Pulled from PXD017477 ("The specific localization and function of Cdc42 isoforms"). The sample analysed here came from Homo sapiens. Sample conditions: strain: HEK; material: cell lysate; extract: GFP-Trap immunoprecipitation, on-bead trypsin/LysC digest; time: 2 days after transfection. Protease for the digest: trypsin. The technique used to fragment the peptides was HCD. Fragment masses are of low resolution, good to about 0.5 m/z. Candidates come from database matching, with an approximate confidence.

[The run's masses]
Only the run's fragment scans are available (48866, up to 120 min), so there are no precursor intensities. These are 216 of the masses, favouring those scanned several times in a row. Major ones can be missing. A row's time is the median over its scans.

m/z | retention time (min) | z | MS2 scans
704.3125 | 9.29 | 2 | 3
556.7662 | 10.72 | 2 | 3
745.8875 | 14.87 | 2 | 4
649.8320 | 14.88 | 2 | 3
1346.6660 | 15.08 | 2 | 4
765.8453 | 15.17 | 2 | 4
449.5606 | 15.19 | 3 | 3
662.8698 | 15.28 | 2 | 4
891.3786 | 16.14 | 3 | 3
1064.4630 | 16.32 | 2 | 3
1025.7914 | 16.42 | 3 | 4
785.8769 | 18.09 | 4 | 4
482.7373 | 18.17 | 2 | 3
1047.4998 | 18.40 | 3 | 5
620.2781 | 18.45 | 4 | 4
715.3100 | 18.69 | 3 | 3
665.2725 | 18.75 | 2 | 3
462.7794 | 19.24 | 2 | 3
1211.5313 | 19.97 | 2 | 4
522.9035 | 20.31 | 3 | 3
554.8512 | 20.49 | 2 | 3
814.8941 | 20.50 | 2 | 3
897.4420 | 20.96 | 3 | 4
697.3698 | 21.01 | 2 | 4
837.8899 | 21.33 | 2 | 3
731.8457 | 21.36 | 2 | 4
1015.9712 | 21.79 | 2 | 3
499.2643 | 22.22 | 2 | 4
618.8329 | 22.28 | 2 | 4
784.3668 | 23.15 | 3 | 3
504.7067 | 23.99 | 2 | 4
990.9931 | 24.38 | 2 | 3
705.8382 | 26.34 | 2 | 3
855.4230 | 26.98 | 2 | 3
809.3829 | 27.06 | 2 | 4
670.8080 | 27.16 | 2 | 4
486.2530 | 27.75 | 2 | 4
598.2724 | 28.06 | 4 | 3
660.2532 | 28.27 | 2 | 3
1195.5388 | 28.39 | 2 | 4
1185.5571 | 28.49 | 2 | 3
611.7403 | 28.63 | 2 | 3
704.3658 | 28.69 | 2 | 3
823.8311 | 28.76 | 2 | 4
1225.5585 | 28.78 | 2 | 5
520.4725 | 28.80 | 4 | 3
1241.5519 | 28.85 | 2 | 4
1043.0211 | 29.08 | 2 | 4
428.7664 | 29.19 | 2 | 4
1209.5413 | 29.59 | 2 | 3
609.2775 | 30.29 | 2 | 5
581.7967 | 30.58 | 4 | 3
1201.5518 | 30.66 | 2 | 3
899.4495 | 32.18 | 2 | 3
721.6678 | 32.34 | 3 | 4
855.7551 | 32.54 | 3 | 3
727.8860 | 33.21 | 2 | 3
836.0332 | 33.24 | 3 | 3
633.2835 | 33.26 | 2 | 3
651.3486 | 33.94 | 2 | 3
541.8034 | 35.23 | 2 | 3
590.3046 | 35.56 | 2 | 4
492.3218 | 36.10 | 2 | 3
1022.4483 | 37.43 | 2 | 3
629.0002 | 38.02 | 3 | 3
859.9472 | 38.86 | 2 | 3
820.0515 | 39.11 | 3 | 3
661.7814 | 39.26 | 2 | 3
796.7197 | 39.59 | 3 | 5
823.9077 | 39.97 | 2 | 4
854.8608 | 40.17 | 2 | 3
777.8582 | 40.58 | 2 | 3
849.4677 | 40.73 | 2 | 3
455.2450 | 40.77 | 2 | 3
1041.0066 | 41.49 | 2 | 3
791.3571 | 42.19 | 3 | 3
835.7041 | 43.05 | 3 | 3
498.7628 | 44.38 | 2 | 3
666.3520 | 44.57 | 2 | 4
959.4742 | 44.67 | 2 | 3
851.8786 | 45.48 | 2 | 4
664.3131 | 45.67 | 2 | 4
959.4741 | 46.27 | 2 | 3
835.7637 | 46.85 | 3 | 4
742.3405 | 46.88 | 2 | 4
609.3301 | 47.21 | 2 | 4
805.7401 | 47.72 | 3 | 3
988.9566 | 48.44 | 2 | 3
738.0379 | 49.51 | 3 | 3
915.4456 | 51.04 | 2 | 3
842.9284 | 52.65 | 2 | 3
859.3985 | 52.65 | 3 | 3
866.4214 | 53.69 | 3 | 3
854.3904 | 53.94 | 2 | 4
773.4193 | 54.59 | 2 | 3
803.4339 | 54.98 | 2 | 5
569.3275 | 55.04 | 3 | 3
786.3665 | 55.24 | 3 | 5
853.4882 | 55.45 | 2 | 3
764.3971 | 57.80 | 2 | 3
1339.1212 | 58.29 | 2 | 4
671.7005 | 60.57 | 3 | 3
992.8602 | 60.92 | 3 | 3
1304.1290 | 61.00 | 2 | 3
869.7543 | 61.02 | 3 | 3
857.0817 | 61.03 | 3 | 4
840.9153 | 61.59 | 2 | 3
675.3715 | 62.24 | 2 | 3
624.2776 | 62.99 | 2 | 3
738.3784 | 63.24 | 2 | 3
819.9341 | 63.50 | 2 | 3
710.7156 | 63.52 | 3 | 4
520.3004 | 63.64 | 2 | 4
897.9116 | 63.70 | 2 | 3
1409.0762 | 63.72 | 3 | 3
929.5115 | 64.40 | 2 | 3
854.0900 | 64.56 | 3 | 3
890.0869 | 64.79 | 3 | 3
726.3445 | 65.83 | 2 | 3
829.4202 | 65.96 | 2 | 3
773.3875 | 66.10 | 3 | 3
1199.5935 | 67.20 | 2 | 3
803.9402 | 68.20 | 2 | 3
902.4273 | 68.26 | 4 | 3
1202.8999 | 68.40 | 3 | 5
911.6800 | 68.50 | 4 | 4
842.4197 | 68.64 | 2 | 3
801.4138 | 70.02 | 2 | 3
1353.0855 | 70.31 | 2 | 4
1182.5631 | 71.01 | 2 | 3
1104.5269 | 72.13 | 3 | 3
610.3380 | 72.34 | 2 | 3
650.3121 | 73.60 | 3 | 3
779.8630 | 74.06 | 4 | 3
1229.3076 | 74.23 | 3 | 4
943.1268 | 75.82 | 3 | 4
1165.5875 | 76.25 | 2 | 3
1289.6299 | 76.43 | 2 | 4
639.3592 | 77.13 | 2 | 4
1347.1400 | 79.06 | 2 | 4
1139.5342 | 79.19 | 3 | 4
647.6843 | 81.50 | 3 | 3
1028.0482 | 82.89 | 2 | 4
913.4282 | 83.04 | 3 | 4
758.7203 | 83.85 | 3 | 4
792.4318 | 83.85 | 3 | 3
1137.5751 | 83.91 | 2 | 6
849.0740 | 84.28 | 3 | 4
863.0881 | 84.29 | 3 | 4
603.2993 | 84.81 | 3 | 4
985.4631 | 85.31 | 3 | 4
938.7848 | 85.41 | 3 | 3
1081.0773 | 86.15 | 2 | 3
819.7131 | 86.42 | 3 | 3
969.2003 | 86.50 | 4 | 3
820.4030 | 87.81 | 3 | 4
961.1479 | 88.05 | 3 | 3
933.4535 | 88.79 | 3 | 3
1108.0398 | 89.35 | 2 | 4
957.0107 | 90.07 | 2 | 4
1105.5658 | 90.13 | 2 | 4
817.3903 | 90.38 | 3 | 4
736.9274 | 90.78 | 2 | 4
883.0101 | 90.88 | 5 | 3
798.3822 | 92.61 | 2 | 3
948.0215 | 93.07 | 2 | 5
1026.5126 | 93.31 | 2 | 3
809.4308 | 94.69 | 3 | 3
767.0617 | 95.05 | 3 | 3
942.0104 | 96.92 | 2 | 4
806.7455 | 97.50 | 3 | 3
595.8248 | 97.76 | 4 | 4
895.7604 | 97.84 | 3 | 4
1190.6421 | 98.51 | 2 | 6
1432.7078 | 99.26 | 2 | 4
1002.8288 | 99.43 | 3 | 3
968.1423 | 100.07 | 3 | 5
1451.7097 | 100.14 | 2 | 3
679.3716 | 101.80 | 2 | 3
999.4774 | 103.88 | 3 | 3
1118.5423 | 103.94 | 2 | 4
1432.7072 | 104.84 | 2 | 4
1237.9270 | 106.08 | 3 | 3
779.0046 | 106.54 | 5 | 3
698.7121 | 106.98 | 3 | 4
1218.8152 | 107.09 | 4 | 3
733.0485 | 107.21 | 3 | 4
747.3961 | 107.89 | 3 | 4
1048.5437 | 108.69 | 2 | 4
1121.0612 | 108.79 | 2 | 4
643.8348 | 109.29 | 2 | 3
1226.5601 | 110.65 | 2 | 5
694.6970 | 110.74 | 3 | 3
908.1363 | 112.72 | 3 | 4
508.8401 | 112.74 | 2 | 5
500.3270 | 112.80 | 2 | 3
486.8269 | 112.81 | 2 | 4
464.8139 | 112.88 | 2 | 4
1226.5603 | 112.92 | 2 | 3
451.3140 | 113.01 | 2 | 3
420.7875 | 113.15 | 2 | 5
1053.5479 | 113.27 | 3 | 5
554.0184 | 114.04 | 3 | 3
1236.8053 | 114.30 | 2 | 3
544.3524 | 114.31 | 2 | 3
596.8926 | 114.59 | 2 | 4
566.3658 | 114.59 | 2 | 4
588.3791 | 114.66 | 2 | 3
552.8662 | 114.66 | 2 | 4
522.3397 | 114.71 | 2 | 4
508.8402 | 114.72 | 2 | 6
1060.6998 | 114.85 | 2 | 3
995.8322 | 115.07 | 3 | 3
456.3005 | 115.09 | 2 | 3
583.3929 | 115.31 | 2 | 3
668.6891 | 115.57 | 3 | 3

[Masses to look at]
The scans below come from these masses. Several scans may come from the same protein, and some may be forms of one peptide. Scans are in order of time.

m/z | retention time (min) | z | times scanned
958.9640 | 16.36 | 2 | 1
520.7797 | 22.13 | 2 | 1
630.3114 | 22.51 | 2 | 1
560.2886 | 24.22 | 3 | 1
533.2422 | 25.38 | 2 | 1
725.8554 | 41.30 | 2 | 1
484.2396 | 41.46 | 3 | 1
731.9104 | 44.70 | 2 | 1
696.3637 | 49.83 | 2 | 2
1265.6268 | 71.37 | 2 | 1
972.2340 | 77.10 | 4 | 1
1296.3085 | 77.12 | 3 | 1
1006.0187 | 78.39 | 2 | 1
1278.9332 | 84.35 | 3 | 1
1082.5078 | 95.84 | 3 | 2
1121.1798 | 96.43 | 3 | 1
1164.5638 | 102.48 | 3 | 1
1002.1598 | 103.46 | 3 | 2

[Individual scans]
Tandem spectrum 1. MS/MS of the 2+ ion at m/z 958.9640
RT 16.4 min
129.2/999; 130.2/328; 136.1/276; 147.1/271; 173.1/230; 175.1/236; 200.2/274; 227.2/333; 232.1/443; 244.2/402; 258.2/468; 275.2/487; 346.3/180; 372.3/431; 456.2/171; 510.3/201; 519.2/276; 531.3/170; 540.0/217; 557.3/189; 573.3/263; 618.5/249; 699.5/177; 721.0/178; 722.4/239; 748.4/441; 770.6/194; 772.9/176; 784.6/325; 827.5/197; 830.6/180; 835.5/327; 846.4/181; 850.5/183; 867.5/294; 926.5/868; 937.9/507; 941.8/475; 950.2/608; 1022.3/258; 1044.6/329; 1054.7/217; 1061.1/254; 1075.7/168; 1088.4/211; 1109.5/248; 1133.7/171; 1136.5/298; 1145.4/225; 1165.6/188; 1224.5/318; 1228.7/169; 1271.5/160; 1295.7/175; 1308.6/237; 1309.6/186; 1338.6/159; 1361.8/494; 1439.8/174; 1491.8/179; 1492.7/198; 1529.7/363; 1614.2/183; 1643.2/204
Peptide: TENSGEALAKVEDSNPQK, 80%
Peak annotations: 129.2 (y1-H2O), 147.1 (y1), 258.2 (y2-NH3), 275.2 (y2), 372.3 (y3), 573.3 (y5), 618.5 (b6), 950.2 (prec-H2O++), 1044.6 (y9), 1228.7 (y11)

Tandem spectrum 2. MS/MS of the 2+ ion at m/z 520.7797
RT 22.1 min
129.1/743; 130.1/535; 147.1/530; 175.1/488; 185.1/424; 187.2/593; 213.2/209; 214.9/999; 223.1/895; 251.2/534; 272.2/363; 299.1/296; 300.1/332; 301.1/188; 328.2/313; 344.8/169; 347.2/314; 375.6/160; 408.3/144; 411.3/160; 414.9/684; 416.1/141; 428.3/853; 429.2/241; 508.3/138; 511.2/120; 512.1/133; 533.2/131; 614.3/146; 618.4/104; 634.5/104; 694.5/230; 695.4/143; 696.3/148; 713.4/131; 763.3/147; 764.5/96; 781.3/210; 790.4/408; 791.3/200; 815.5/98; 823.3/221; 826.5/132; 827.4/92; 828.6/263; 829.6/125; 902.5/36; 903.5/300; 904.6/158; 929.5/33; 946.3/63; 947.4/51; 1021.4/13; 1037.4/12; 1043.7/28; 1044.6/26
Peptide: HIEQWSLK, 99%
Peak annotations: 129.1 (y1-H2O), 147.1 (y1), 223.1 (a2), 251.2 (b2), 347.2 (y3), 508.3 (b4), 533.2 (y4), 763.3 (b6-H2O), 781.3 (b6), 790.4 (y6), 791.3 (y6 13C), 903.5 (y7), 904.6 (y7 13C)

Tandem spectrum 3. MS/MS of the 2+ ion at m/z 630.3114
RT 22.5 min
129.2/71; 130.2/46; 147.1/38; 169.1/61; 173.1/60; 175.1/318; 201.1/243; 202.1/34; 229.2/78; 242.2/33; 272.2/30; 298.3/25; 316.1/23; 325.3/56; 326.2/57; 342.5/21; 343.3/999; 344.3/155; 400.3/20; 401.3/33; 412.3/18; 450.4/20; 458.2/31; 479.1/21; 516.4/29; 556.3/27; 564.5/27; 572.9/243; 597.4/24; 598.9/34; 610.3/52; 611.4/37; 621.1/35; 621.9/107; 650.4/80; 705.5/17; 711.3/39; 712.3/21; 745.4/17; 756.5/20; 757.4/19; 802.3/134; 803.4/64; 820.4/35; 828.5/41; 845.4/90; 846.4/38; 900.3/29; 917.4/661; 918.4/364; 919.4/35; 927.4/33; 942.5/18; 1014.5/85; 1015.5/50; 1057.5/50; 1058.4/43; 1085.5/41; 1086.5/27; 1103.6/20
Peptide: DISCLNRDPAR, 90%
Peak annotations: 175.1 (y1), 201.1 (a2), 298.3 (b3-H2O), 316.1 (b3), 325.3 (y3-H2O), 326.2 (y3-NH3), 343.3 (y3), 401.3 (b4-H2O), 458.2 (y4), 516.4 (y9++), 572.9 (y10++), 597.4 (y5-NH3), 711.3 (y6-NH3), 712.3 (y6-NH3 13C), 802.3 (b7), 803.4 (b7 13C), 900.3 (b8-NH3), 917.4 (b8), 918.4 (b8 13C), 927.4 (y8-NH3), 1014.5 (b9), 1015.5 (b9 13C), 1057.5 (a10), 1085.5 (b10), 1086.5 (b10 13C)

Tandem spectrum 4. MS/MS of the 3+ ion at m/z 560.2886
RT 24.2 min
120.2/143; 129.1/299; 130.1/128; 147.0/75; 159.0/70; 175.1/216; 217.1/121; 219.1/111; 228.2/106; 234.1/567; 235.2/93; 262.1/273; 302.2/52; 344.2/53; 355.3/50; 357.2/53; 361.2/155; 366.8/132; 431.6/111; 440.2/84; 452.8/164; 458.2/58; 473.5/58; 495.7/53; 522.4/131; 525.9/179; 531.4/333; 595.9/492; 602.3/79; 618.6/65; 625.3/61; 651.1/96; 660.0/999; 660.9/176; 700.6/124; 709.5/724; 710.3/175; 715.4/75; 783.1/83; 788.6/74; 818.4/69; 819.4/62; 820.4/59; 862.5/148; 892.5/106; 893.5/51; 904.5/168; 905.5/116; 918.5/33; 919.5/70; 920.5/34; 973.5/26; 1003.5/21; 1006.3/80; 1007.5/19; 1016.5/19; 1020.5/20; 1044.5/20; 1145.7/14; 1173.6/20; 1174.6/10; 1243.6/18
Peptide: NFVKEAEEISSNRR, 99%
Peak annotations: 120.2 (F immonium), 175.1 (y1), 234.1 (a2), 262.1 (b2), 344.2 (b3-NH3), 361.2 (b3), 366.8 (y6++), 431.6 (y7++), 440.2 (y11+++), 473.5 (y12+++), 495.7 (y8++), 531.4 (y9++), 595.9 (y10++), 602.3 (y5-NH3), 651.1 (y11-H2O++), 660.0 (y11++), 700.6 (y12-H2O++), 709.5 (y12++), 715.4 (y6-NH3), 783.1 (y13++), 818.4 (b7), 973.5 (y8-NH3), 1173.6 (y10-NH3), 1174.6 (y10-NH3 13C)

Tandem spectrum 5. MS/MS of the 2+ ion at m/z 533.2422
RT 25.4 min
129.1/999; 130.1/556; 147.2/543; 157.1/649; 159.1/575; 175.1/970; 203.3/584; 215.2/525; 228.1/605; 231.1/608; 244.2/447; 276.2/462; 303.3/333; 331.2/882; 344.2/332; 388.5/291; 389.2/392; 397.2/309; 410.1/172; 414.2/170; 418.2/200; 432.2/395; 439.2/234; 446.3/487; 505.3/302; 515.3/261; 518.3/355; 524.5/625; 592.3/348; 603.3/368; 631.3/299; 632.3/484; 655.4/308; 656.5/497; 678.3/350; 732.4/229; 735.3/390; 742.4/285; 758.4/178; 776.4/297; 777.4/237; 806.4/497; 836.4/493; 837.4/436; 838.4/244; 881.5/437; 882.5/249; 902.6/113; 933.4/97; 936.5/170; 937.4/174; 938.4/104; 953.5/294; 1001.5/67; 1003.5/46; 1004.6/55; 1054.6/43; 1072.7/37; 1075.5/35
Peptide: QTTCWDGVR, 90%
Peak annotations: 159.1 (W immonium), 175.1 (y1), 303.3 (a3), 331.2 (y3), 446.3 (y4), 524.5 (prec-H2O++), 632.3 (y5), 735.3 (y6), 836.4 (y7), 937.4 (y8), 938.4 (y8 13C)

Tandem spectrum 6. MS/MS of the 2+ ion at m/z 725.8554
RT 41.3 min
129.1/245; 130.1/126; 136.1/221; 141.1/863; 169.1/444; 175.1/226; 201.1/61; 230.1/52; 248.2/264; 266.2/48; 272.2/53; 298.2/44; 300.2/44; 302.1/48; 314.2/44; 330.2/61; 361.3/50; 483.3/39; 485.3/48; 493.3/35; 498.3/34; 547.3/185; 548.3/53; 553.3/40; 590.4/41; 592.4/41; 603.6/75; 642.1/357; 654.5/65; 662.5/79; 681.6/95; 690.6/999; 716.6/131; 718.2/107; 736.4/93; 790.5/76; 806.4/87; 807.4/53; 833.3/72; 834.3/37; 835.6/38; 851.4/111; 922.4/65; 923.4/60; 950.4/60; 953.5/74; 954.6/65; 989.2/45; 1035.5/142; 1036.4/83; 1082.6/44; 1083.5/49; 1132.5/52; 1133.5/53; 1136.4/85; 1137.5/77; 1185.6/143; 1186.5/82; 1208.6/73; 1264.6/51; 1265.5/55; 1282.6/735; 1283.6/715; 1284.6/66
Peptide: APPCEYKDWLTK, 90%
Peak annotations: 129.1 (y1-H2O), 136.1 (Y immonium), 141.1 (a2), 169.1 (b2), 230.1 (y2-H2O), 248.2 (y2 or b3-H2O), 266.2 (b3), 361.3 (y3), 498.3 (b5), 547.3 (y4), 548.3 (y4 13C), 642.1 (y10++), 662.5 (y5), 681.6 (y11-H2O++), 690.6 (y11++), 716.6 (prec-H2O++), 790.5 (y6), 953.5 (y7), 1082.6 (y8), 1185.6 (y9), 1264.6 (y10-H2O), 1265.5 (y10-NH3), 1282.6 (y10), 1283.6 (y10 13C)

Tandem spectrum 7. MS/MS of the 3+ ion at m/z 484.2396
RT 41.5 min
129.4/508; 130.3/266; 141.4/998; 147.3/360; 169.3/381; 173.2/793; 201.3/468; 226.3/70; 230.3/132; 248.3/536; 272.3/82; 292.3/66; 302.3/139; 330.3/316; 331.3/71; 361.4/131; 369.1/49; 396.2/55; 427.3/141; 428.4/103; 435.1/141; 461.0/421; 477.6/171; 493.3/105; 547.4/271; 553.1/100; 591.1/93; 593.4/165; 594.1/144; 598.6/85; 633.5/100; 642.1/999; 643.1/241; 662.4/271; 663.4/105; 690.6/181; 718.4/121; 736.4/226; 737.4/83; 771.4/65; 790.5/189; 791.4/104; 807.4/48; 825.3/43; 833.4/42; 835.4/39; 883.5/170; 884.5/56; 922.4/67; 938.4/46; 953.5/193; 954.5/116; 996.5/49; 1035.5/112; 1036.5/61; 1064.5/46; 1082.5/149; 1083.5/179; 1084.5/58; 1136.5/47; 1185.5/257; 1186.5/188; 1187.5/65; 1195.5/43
The same neutral mass as scan 6, at another charge and at about the same time. Shared peaks include that scan's y4, y5, y6, y7, y8, y9, y10++ and y11++.
Peptide: APPCEYKDWLTK, 90%
Peak annotations: 141.4 (a2), 147.3 (y1), 169.3 (b2), 248.3 (y2), 361.4 (y3), 369.1 (b4), 461.0 (y11+++), 477.6 (y7++), 547.4 (y4), 593.4 (y9++ or b10-H2O++), 642.1 (y10++), 662.4 (y5), 663.4 (y5 13C), 690.6 (y11++), 771.4 (b7-H2O), 790.5 (y6), 791.4 (y6 13C), 953.5 (y7), 954.5 (y7 13C), 1082.5 (y8), 1185.5 (y9), 1186.5 (y9 13C)

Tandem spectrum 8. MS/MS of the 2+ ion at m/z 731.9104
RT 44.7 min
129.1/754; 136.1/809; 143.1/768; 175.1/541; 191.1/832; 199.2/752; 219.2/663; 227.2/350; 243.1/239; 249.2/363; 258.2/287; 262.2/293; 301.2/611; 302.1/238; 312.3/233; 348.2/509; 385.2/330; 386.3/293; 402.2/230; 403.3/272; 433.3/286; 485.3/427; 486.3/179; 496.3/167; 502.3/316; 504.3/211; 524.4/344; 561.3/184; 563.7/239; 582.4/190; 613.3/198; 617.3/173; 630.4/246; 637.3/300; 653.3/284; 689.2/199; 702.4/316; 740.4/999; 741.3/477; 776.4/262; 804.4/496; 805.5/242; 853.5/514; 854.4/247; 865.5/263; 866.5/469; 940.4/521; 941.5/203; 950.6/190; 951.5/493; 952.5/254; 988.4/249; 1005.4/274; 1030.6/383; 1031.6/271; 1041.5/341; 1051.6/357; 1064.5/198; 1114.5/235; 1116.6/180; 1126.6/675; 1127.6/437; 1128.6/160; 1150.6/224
Peptide: unidentified

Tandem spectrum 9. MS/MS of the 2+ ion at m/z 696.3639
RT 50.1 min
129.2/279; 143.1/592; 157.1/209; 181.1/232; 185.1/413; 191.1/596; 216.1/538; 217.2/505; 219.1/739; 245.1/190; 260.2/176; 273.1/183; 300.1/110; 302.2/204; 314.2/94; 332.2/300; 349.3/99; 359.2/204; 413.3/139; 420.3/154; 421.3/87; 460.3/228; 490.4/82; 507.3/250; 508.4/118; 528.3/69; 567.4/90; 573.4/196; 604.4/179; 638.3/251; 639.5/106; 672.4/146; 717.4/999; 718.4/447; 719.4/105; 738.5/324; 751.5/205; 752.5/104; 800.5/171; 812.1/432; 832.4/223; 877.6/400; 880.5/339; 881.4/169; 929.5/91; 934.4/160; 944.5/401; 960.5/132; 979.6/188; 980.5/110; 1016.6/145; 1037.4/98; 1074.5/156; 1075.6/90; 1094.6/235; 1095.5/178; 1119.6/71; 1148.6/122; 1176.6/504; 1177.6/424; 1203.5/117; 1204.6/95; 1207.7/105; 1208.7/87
Peptide: SQGCSEQVLTVLK, 90%
Peak annotations: 129.2 (y1-H2O), 216.1 (b2), 245.1 (a3), 260.2 (y2), 273.1 (b3), 359.2 (y3), 460.3 (y4), 573.4 (y5), 672.4 (y6), 800.5 (y7), 929.5 (y8), 1016.6 (y9), 1119.6 (y10), 1176.6 (y11), 1177.6 (y11 13C)

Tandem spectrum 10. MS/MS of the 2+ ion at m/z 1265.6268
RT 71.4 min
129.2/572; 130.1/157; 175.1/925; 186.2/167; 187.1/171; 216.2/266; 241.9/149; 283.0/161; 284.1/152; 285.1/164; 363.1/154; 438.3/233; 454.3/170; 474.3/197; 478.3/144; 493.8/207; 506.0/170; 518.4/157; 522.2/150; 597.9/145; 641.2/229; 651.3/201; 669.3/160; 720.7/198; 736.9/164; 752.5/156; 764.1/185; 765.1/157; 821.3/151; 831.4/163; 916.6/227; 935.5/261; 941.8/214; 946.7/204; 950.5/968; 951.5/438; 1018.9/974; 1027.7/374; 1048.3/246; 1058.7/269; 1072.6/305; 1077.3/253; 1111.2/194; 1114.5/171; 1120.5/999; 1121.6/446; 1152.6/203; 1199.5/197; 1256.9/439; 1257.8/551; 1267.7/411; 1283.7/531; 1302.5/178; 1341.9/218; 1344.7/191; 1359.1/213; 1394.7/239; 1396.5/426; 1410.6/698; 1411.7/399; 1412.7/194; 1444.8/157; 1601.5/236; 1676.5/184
Peptide: YSEDRIGLADYALESGGASVISTR, 90%
Peak annotations: 175.1 (y1), 363.1 (y3), 651.3 (b5), 821.3 (b7), 916.6 (b8-H2O or y10-H2O), 1018.9 (y20++), 1120.5 (b10), 1121.6 (b10 13C), 1256.9 (prec-H2O++), 1283.7 (b11), 1410.6 (y14), 1411.7 (y14 13C)

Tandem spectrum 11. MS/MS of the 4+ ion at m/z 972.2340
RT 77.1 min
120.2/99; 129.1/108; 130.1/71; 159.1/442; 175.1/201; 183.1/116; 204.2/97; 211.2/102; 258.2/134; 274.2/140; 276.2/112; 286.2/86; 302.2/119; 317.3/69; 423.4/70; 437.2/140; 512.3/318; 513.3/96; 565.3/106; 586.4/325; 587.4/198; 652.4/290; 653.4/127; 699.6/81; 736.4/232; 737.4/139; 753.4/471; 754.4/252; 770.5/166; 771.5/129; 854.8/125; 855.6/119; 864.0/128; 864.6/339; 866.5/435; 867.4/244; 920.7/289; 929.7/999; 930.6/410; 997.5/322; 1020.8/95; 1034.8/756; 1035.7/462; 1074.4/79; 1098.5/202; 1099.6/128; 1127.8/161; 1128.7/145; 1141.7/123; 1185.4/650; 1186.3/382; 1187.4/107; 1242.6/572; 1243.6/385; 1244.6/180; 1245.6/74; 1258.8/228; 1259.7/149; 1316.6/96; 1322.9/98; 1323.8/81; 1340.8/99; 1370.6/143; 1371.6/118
Peptide: REHSLIKPYQGVGSSSMPLWDFQGSTMLTSQYVR, 99%
Peak annotations: 120.2 (F immonium), 129.1 (a1), 159.1 (W immonium), 175.1 (y1), 258.2 (a2), 274.2 (y2), 286.2 (b2), 423.4 (b3), 437.2 (y3), 565.3 (y4), 652.4 (y5), 653.4 (y5 13C), 736.4 (b6), 737.4 (b6 13C), 753.4 (y6), 754.4 (y6 13C), 864.0 (b16++), 864.6 (b7), 866.5 (y7), 867.4 (y7 13C), 929.7 (b17++), 997.5 (y8), 1034.8 (b19++), 1098.5 (y9), 1099.6 (y9 13C), 1127.8 (b20++), 1185.4 (b21++), 1242.6 (y11), 1243.6 (y11 13C), 1258.8 (b22++), 1322.9 (b23++), 1370.6 (y12), 1371.6 (y12 13C)

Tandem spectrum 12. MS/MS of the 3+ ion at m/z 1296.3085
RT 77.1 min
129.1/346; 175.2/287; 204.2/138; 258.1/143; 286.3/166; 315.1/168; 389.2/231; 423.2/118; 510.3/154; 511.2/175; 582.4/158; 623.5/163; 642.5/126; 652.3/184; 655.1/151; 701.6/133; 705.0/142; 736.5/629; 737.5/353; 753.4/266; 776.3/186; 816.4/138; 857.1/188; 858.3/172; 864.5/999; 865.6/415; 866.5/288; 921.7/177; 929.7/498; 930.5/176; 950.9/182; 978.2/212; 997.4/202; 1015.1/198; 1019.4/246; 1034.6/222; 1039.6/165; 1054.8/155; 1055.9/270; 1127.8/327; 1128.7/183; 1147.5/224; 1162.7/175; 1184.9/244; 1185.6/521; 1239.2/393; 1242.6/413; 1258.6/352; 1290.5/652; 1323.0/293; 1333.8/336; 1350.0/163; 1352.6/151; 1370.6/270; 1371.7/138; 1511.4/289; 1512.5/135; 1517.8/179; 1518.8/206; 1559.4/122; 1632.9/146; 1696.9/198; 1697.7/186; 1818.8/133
Peptide: REHSLIKPYQGVGSSSMPLWDFQGSTMLTSQYVR via the M+1 peak, 99%
Peak annotations: 129.1 (a1), 175.2 (y1), 258.1 (a2), 286.3 (b2), 423.2 (b3), 510.3 (b4), 623.5 (b5), 652.3 (y5), 705.0 (b12++), 736.5 (b6), 737.5 (b6 13C), 753.4 (y6), 864.5 (b7), 865.6 (b7 13C), 866.5 (y7), 929.7 (b17++), 978.2 (b18++), 997.4 (y8), 1015.1 (y17++), 1034.6 (b19++), 1127.8 (b20++), 1184.9 (b21++), 1185.6 (y10), 1242.6 (y11), 1258.6 (b22++), 1323.0 (b23++), 1352.6 (y12-H2O), 1370.6 (y12), 1371.7 (y12 13C), 1517.8 (y13), 1518.8 (y13 13C), 1818.8 (y15)

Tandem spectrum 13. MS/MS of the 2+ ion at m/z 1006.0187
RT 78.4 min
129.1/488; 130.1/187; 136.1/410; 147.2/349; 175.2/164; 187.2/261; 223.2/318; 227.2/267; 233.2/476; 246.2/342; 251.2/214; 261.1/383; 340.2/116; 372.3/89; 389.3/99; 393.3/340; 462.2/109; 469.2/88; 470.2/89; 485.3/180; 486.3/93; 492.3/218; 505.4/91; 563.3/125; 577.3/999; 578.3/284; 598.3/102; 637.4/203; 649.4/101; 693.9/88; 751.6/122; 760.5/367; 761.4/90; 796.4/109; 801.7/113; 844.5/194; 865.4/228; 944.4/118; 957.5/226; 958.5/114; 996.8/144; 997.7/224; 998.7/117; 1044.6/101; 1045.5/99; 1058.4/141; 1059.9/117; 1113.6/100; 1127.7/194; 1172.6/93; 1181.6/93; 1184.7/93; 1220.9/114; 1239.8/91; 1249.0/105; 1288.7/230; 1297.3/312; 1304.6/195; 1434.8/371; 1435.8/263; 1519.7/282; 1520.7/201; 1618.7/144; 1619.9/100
Peptide: AFRSDPGLLTNTMDVFVK, 99%
Peak annotations: 129.1 (y1-H2O), 147.2 (y1), 246.2 (y2), 393.3 (y3), 462.2 (b4), 492.3 (y4), 577.3 (b5), 578.3 (b5 13C), 637.4 (b12++), 760.5 (b14++), 844.5 (b8), 957.5 (b9), 958.5 (b9 13C), 1058.4 (b10), 1172.6 (b11), 1434.8 (y13), 1435.8 (y13 13C), 1519.7 (b14), 1520.7 (b14 13C)

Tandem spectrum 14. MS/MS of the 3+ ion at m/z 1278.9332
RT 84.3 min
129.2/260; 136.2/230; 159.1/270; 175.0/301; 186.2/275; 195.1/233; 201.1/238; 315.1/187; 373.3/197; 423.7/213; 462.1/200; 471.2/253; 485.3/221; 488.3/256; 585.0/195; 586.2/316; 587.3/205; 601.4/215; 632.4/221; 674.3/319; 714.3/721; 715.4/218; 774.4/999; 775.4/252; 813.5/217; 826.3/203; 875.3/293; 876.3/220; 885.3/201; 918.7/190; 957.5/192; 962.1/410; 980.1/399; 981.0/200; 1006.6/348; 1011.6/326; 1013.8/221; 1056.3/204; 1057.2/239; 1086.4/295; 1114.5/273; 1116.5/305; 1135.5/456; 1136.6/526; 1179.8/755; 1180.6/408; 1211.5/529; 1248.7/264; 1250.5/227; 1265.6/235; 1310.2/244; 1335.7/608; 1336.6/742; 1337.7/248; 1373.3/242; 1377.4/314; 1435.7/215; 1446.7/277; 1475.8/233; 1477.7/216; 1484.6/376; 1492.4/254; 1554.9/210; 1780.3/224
Peptide: DAQRENPAEAESWEEAASANAATVSIEMTPTNSLSR via the M+1 peak, 85%
Peak annotations: 159.1 (W immonium), 175.0 (y1), 315.1 (b3), 471.2 (b4), 714.3 (b6), 715.4 (b6 13C), 774.4 (y7), 775.4 (y7 13C), 875.3 (y8), 1006.6 (y9), 1114.5 (b21++), 1135.5 (y10), 1211.5 (b11), 1248.7 (y11), 1250.5 (b24++), 1335.7 (y12), 1484.6 (b13)

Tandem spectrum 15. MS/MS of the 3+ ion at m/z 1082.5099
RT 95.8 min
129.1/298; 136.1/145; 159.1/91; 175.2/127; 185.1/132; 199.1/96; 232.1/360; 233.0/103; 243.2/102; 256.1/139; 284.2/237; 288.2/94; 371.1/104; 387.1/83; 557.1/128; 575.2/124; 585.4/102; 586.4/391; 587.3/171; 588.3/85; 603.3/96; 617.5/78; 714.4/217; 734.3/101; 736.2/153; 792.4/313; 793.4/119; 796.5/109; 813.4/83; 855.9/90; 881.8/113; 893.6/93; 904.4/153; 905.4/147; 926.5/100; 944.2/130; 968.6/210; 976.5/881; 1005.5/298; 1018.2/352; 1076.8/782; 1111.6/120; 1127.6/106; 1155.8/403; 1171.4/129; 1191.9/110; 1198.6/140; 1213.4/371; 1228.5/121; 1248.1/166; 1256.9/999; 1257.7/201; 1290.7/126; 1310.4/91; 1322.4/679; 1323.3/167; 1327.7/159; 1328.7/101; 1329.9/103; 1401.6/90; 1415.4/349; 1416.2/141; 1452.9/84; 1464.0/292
Peptide: ECSPWMSDFKVEFLRNELEIPGQYDGR, 90%
Peak annotations: 136.1 (Y immonium), 159.1 (W immonium), 175.2 (y1), 232.1 (y2), 575.2 (a5), 603.3 (b5), 734.3 (b6), 792.4 (y7), 793.4 (y7 13C), 904.4 (y15++), 968.6 (y16++), 976.5 (y24+++ or b16-H2O++), 1005.5 (y25+++ or b25+++), 1018.2 (y17++), 1076.8 (prec-H2O+++), 1155.8 (y19++), 1171.4 (b19++), 1213.4 (y20++), 1256.9 (y21++), 1310.4 (b11), 1322.4 (y22++), 1415.4 (y23++), 1464.0 (y24++)

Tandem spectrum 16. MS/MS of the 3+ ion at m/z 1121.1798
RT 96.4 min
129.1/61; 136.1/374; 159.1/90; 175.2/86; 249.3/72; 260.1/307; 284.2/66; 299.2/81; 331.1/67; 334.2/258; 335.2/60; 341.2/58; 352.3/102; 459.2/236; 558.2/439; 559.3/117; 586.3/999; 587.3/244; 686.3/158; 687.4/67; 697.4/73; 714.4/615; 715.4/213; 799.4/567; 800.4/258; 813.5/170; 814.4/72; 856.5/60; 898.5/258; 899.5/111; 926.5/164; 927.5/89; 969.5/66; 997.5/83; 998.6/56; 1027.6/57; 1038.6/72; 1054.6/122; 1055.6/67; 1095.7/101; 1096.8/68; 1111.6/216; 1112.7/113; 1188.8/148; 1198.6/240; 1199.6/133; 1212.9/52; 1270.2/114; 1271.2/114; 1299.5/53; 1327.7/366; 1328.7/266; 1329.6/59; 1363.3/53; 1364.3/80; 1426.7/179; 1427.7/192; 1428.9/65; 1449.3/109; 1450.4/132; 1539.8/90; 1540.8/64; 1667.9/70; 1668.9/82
Peptide: STYLGDWYSVNWMEDSDVEDLTKETLHK, 90%
Peak annotations: 129.1 (y1-H2O), 136.1 (Y immonium), 159.1 (W immonium), 284.2 (y2), 334.2 (b3-H2O), 352.3 (b3), 714.4 (y12++), 856.5 (y7), 969.5 (y8), 1038.6 (y17++), 1095.7 (y18++), 1188.8 (y20++), 1270.2 (y21++), 1363.3 (y22++), 1427.7 (y12), 1428.9 (y12 13C), 1449.3 (y24++), 1539.8 (b26++)

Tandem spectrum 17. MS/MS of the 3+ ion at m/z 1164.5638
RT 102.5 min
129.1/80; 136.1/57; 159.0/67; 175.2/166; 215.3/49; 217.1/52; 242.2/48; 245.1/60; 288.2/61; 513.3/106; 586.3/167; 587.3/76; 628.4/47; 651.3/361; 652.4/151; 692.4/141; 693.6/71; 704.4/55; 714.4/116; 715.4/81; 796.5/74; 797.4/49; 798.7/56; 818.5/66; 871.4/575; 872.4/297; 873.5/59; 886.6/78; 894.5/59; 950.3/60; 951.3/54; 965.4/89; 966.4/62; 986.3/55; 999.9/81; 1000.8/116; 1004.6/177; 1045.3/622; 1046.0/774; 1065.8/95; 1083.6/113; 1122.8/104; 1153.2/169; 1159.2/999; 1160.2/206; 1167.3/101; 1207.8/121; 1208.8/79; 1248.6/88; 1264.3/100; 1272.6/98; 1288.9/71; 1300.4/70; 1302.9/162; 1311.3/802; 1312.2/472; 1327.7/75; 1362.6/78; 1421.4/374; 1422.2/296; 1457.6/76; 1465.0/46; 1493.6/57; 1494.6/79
Peptide: GGEDLRQDQRVEQLFQVMNGILAQDSACSQR, 90%
Peak annotations: 175.2 (y1), 628.4 (b6), 651.3 (y6), 652.4 (y6 13C), 692.4 (b12++), 871.4 (b8), 872.4 (b8 13C), 886.6 (b15++), 894.5 (y8), 965.4 (y9), 966.4 (y9 13C), 999.9 (b17++), 1045.3 (y27+++), 1065.8 (b18++), 1083.6 (y28+++), 1122.8 (b19++), 1207.8 (b21++), 1248.6 (y12), 1264.3 (b22++), 1311.3 (y23++), 1362.6 (y13), 1421.4 (b25++), 1465.0 (b26++), 1494.6 (b13-NH3)

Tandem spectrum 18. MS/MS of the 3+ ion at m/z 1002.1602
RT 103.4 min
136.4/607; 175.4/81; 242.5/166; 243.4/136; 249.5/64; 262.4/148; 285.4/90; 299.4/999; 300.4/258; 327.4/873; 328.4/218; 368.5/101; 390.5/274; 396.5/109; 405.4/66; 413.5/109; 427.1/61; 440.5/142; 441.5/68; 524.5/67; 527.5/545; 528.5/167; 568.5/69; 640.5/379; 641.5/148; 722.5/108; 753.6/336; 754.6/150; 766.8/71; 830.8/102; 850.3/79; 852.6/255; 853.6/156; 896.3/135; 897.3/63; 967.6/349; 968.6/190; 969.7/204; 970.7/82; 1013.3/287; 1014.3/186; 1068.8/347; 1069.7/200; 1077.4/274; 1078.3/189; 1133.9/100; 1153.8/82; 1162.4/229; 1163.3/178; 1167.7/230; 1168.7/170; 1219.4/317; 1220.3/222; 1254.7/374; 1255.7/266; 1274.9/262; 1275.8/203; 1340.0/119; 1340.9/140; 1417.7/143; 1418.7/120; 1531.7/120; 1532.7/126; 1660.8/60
Peptide: YYIQNGIQSFMQNYSSIDVLLHQSR, 99%
Peak annotations: 136.4 (Y immonium), 175.4 (y1), 262.4 (y2), 299.4 (a2), 327.4 (b2), 390.5 (y3), 440.5 (b3), 527.5 (y4), 528.5 (y4 13C), 568.5 (b4), 640.5 (y5), 641.5 (y5 13C), 722.5 (b6-NH3), 753.6 (y6), 754.6 (y6 13C), 766.8 (y13++), 830.8 (y14++), 852.6 (y7 or b7), 896.3 (y15++), 967.6 (y8), 968.6 (y8 13C), 969.7 (y16++), 1013.3 (y17++), 1077.4 (y18++ or b18++), 1133.9 (y19++), 1162.4 (y20++), 1167.7 (y10), 1168.7 (y10 13C), 1219.4 (y21++), 1254.7 (y11), 1255.7 (y11 13C), 1340.0 (y23++), 1417.7 (y12), 1418.7 (y12 13C), 1531.7 (y13), 1532.7 (y13 13C)

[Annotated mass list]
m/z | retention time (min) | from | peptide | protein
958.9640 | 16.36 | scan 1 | TENSGEALAKVEDSNPQK (uncertain) | THYN1, if the peptide is right
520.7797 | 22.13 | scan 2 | HIEQWSLK | SPG11
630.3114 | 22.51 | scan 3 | DISCLNRDPAR | TIMM50
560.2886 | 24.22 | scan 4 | NFVKEAEEISSNRR | COG8
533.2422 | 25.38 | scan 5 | QTTCWDGVR | THYN1
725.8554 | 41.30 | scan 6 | APPCEYKDWLTK | PRKDC
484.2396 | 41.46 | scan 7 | APPCEYKDWLTK | PRKDC
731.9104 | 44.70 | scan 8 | unknown | -
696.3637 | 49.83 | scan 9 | SQGCSEQVLTVLK | PRKDC
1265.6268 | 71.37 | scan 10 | YSEDRIGLADYALESGGASVISTR | SUN2
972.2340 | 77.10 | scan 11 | REHSLIKPYQGVGSSSMPLWDFQGSTMLTSQYVR | LMAN2
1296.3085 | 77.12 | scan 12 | REHSLIKPYQGVGSSSMPLWDFQGSTMLTSQYVR via the M+1 peak | LMAN2
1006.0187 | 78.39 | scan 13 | AFRSDPGLLTNTMDVFVK | PRKDC
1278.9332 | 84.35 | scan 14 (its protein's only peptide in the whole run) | DAQRENPAEAESWEEAASANAATVSIEMTPTNSLSR via the M+1 peak | MAP3K21 (rests on one peptide)
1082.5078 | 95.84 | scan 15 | ECSPWMSDFKVEFLRNELEIPGQYDGR | PRKDC
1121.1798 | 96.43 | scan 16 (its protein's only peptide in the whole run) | STYLGDWYSVNWMEDSDVEDLTKETLHK | LGMN (rests on one peptide)
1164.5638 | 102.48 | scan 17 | GGEDLRQDQRVEQLFQVMNGILAQDSACSQR | PRKDC
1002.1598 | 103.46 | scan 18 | YYIQNGIQSFMQNYSSIDVLLHQSR | PRKDC

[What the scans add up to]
- Scans 6, 7, 9, 13, 15, 17 and 18: 6 peptides of DNA-dependent protein kinase catalytic subunit (PRKDC, P78527). These scans cover residues 3101-3125, 3290-3302, 3682-3708, 3754-3784, 3834-3845 and 3990-4007 of its 4128 residues.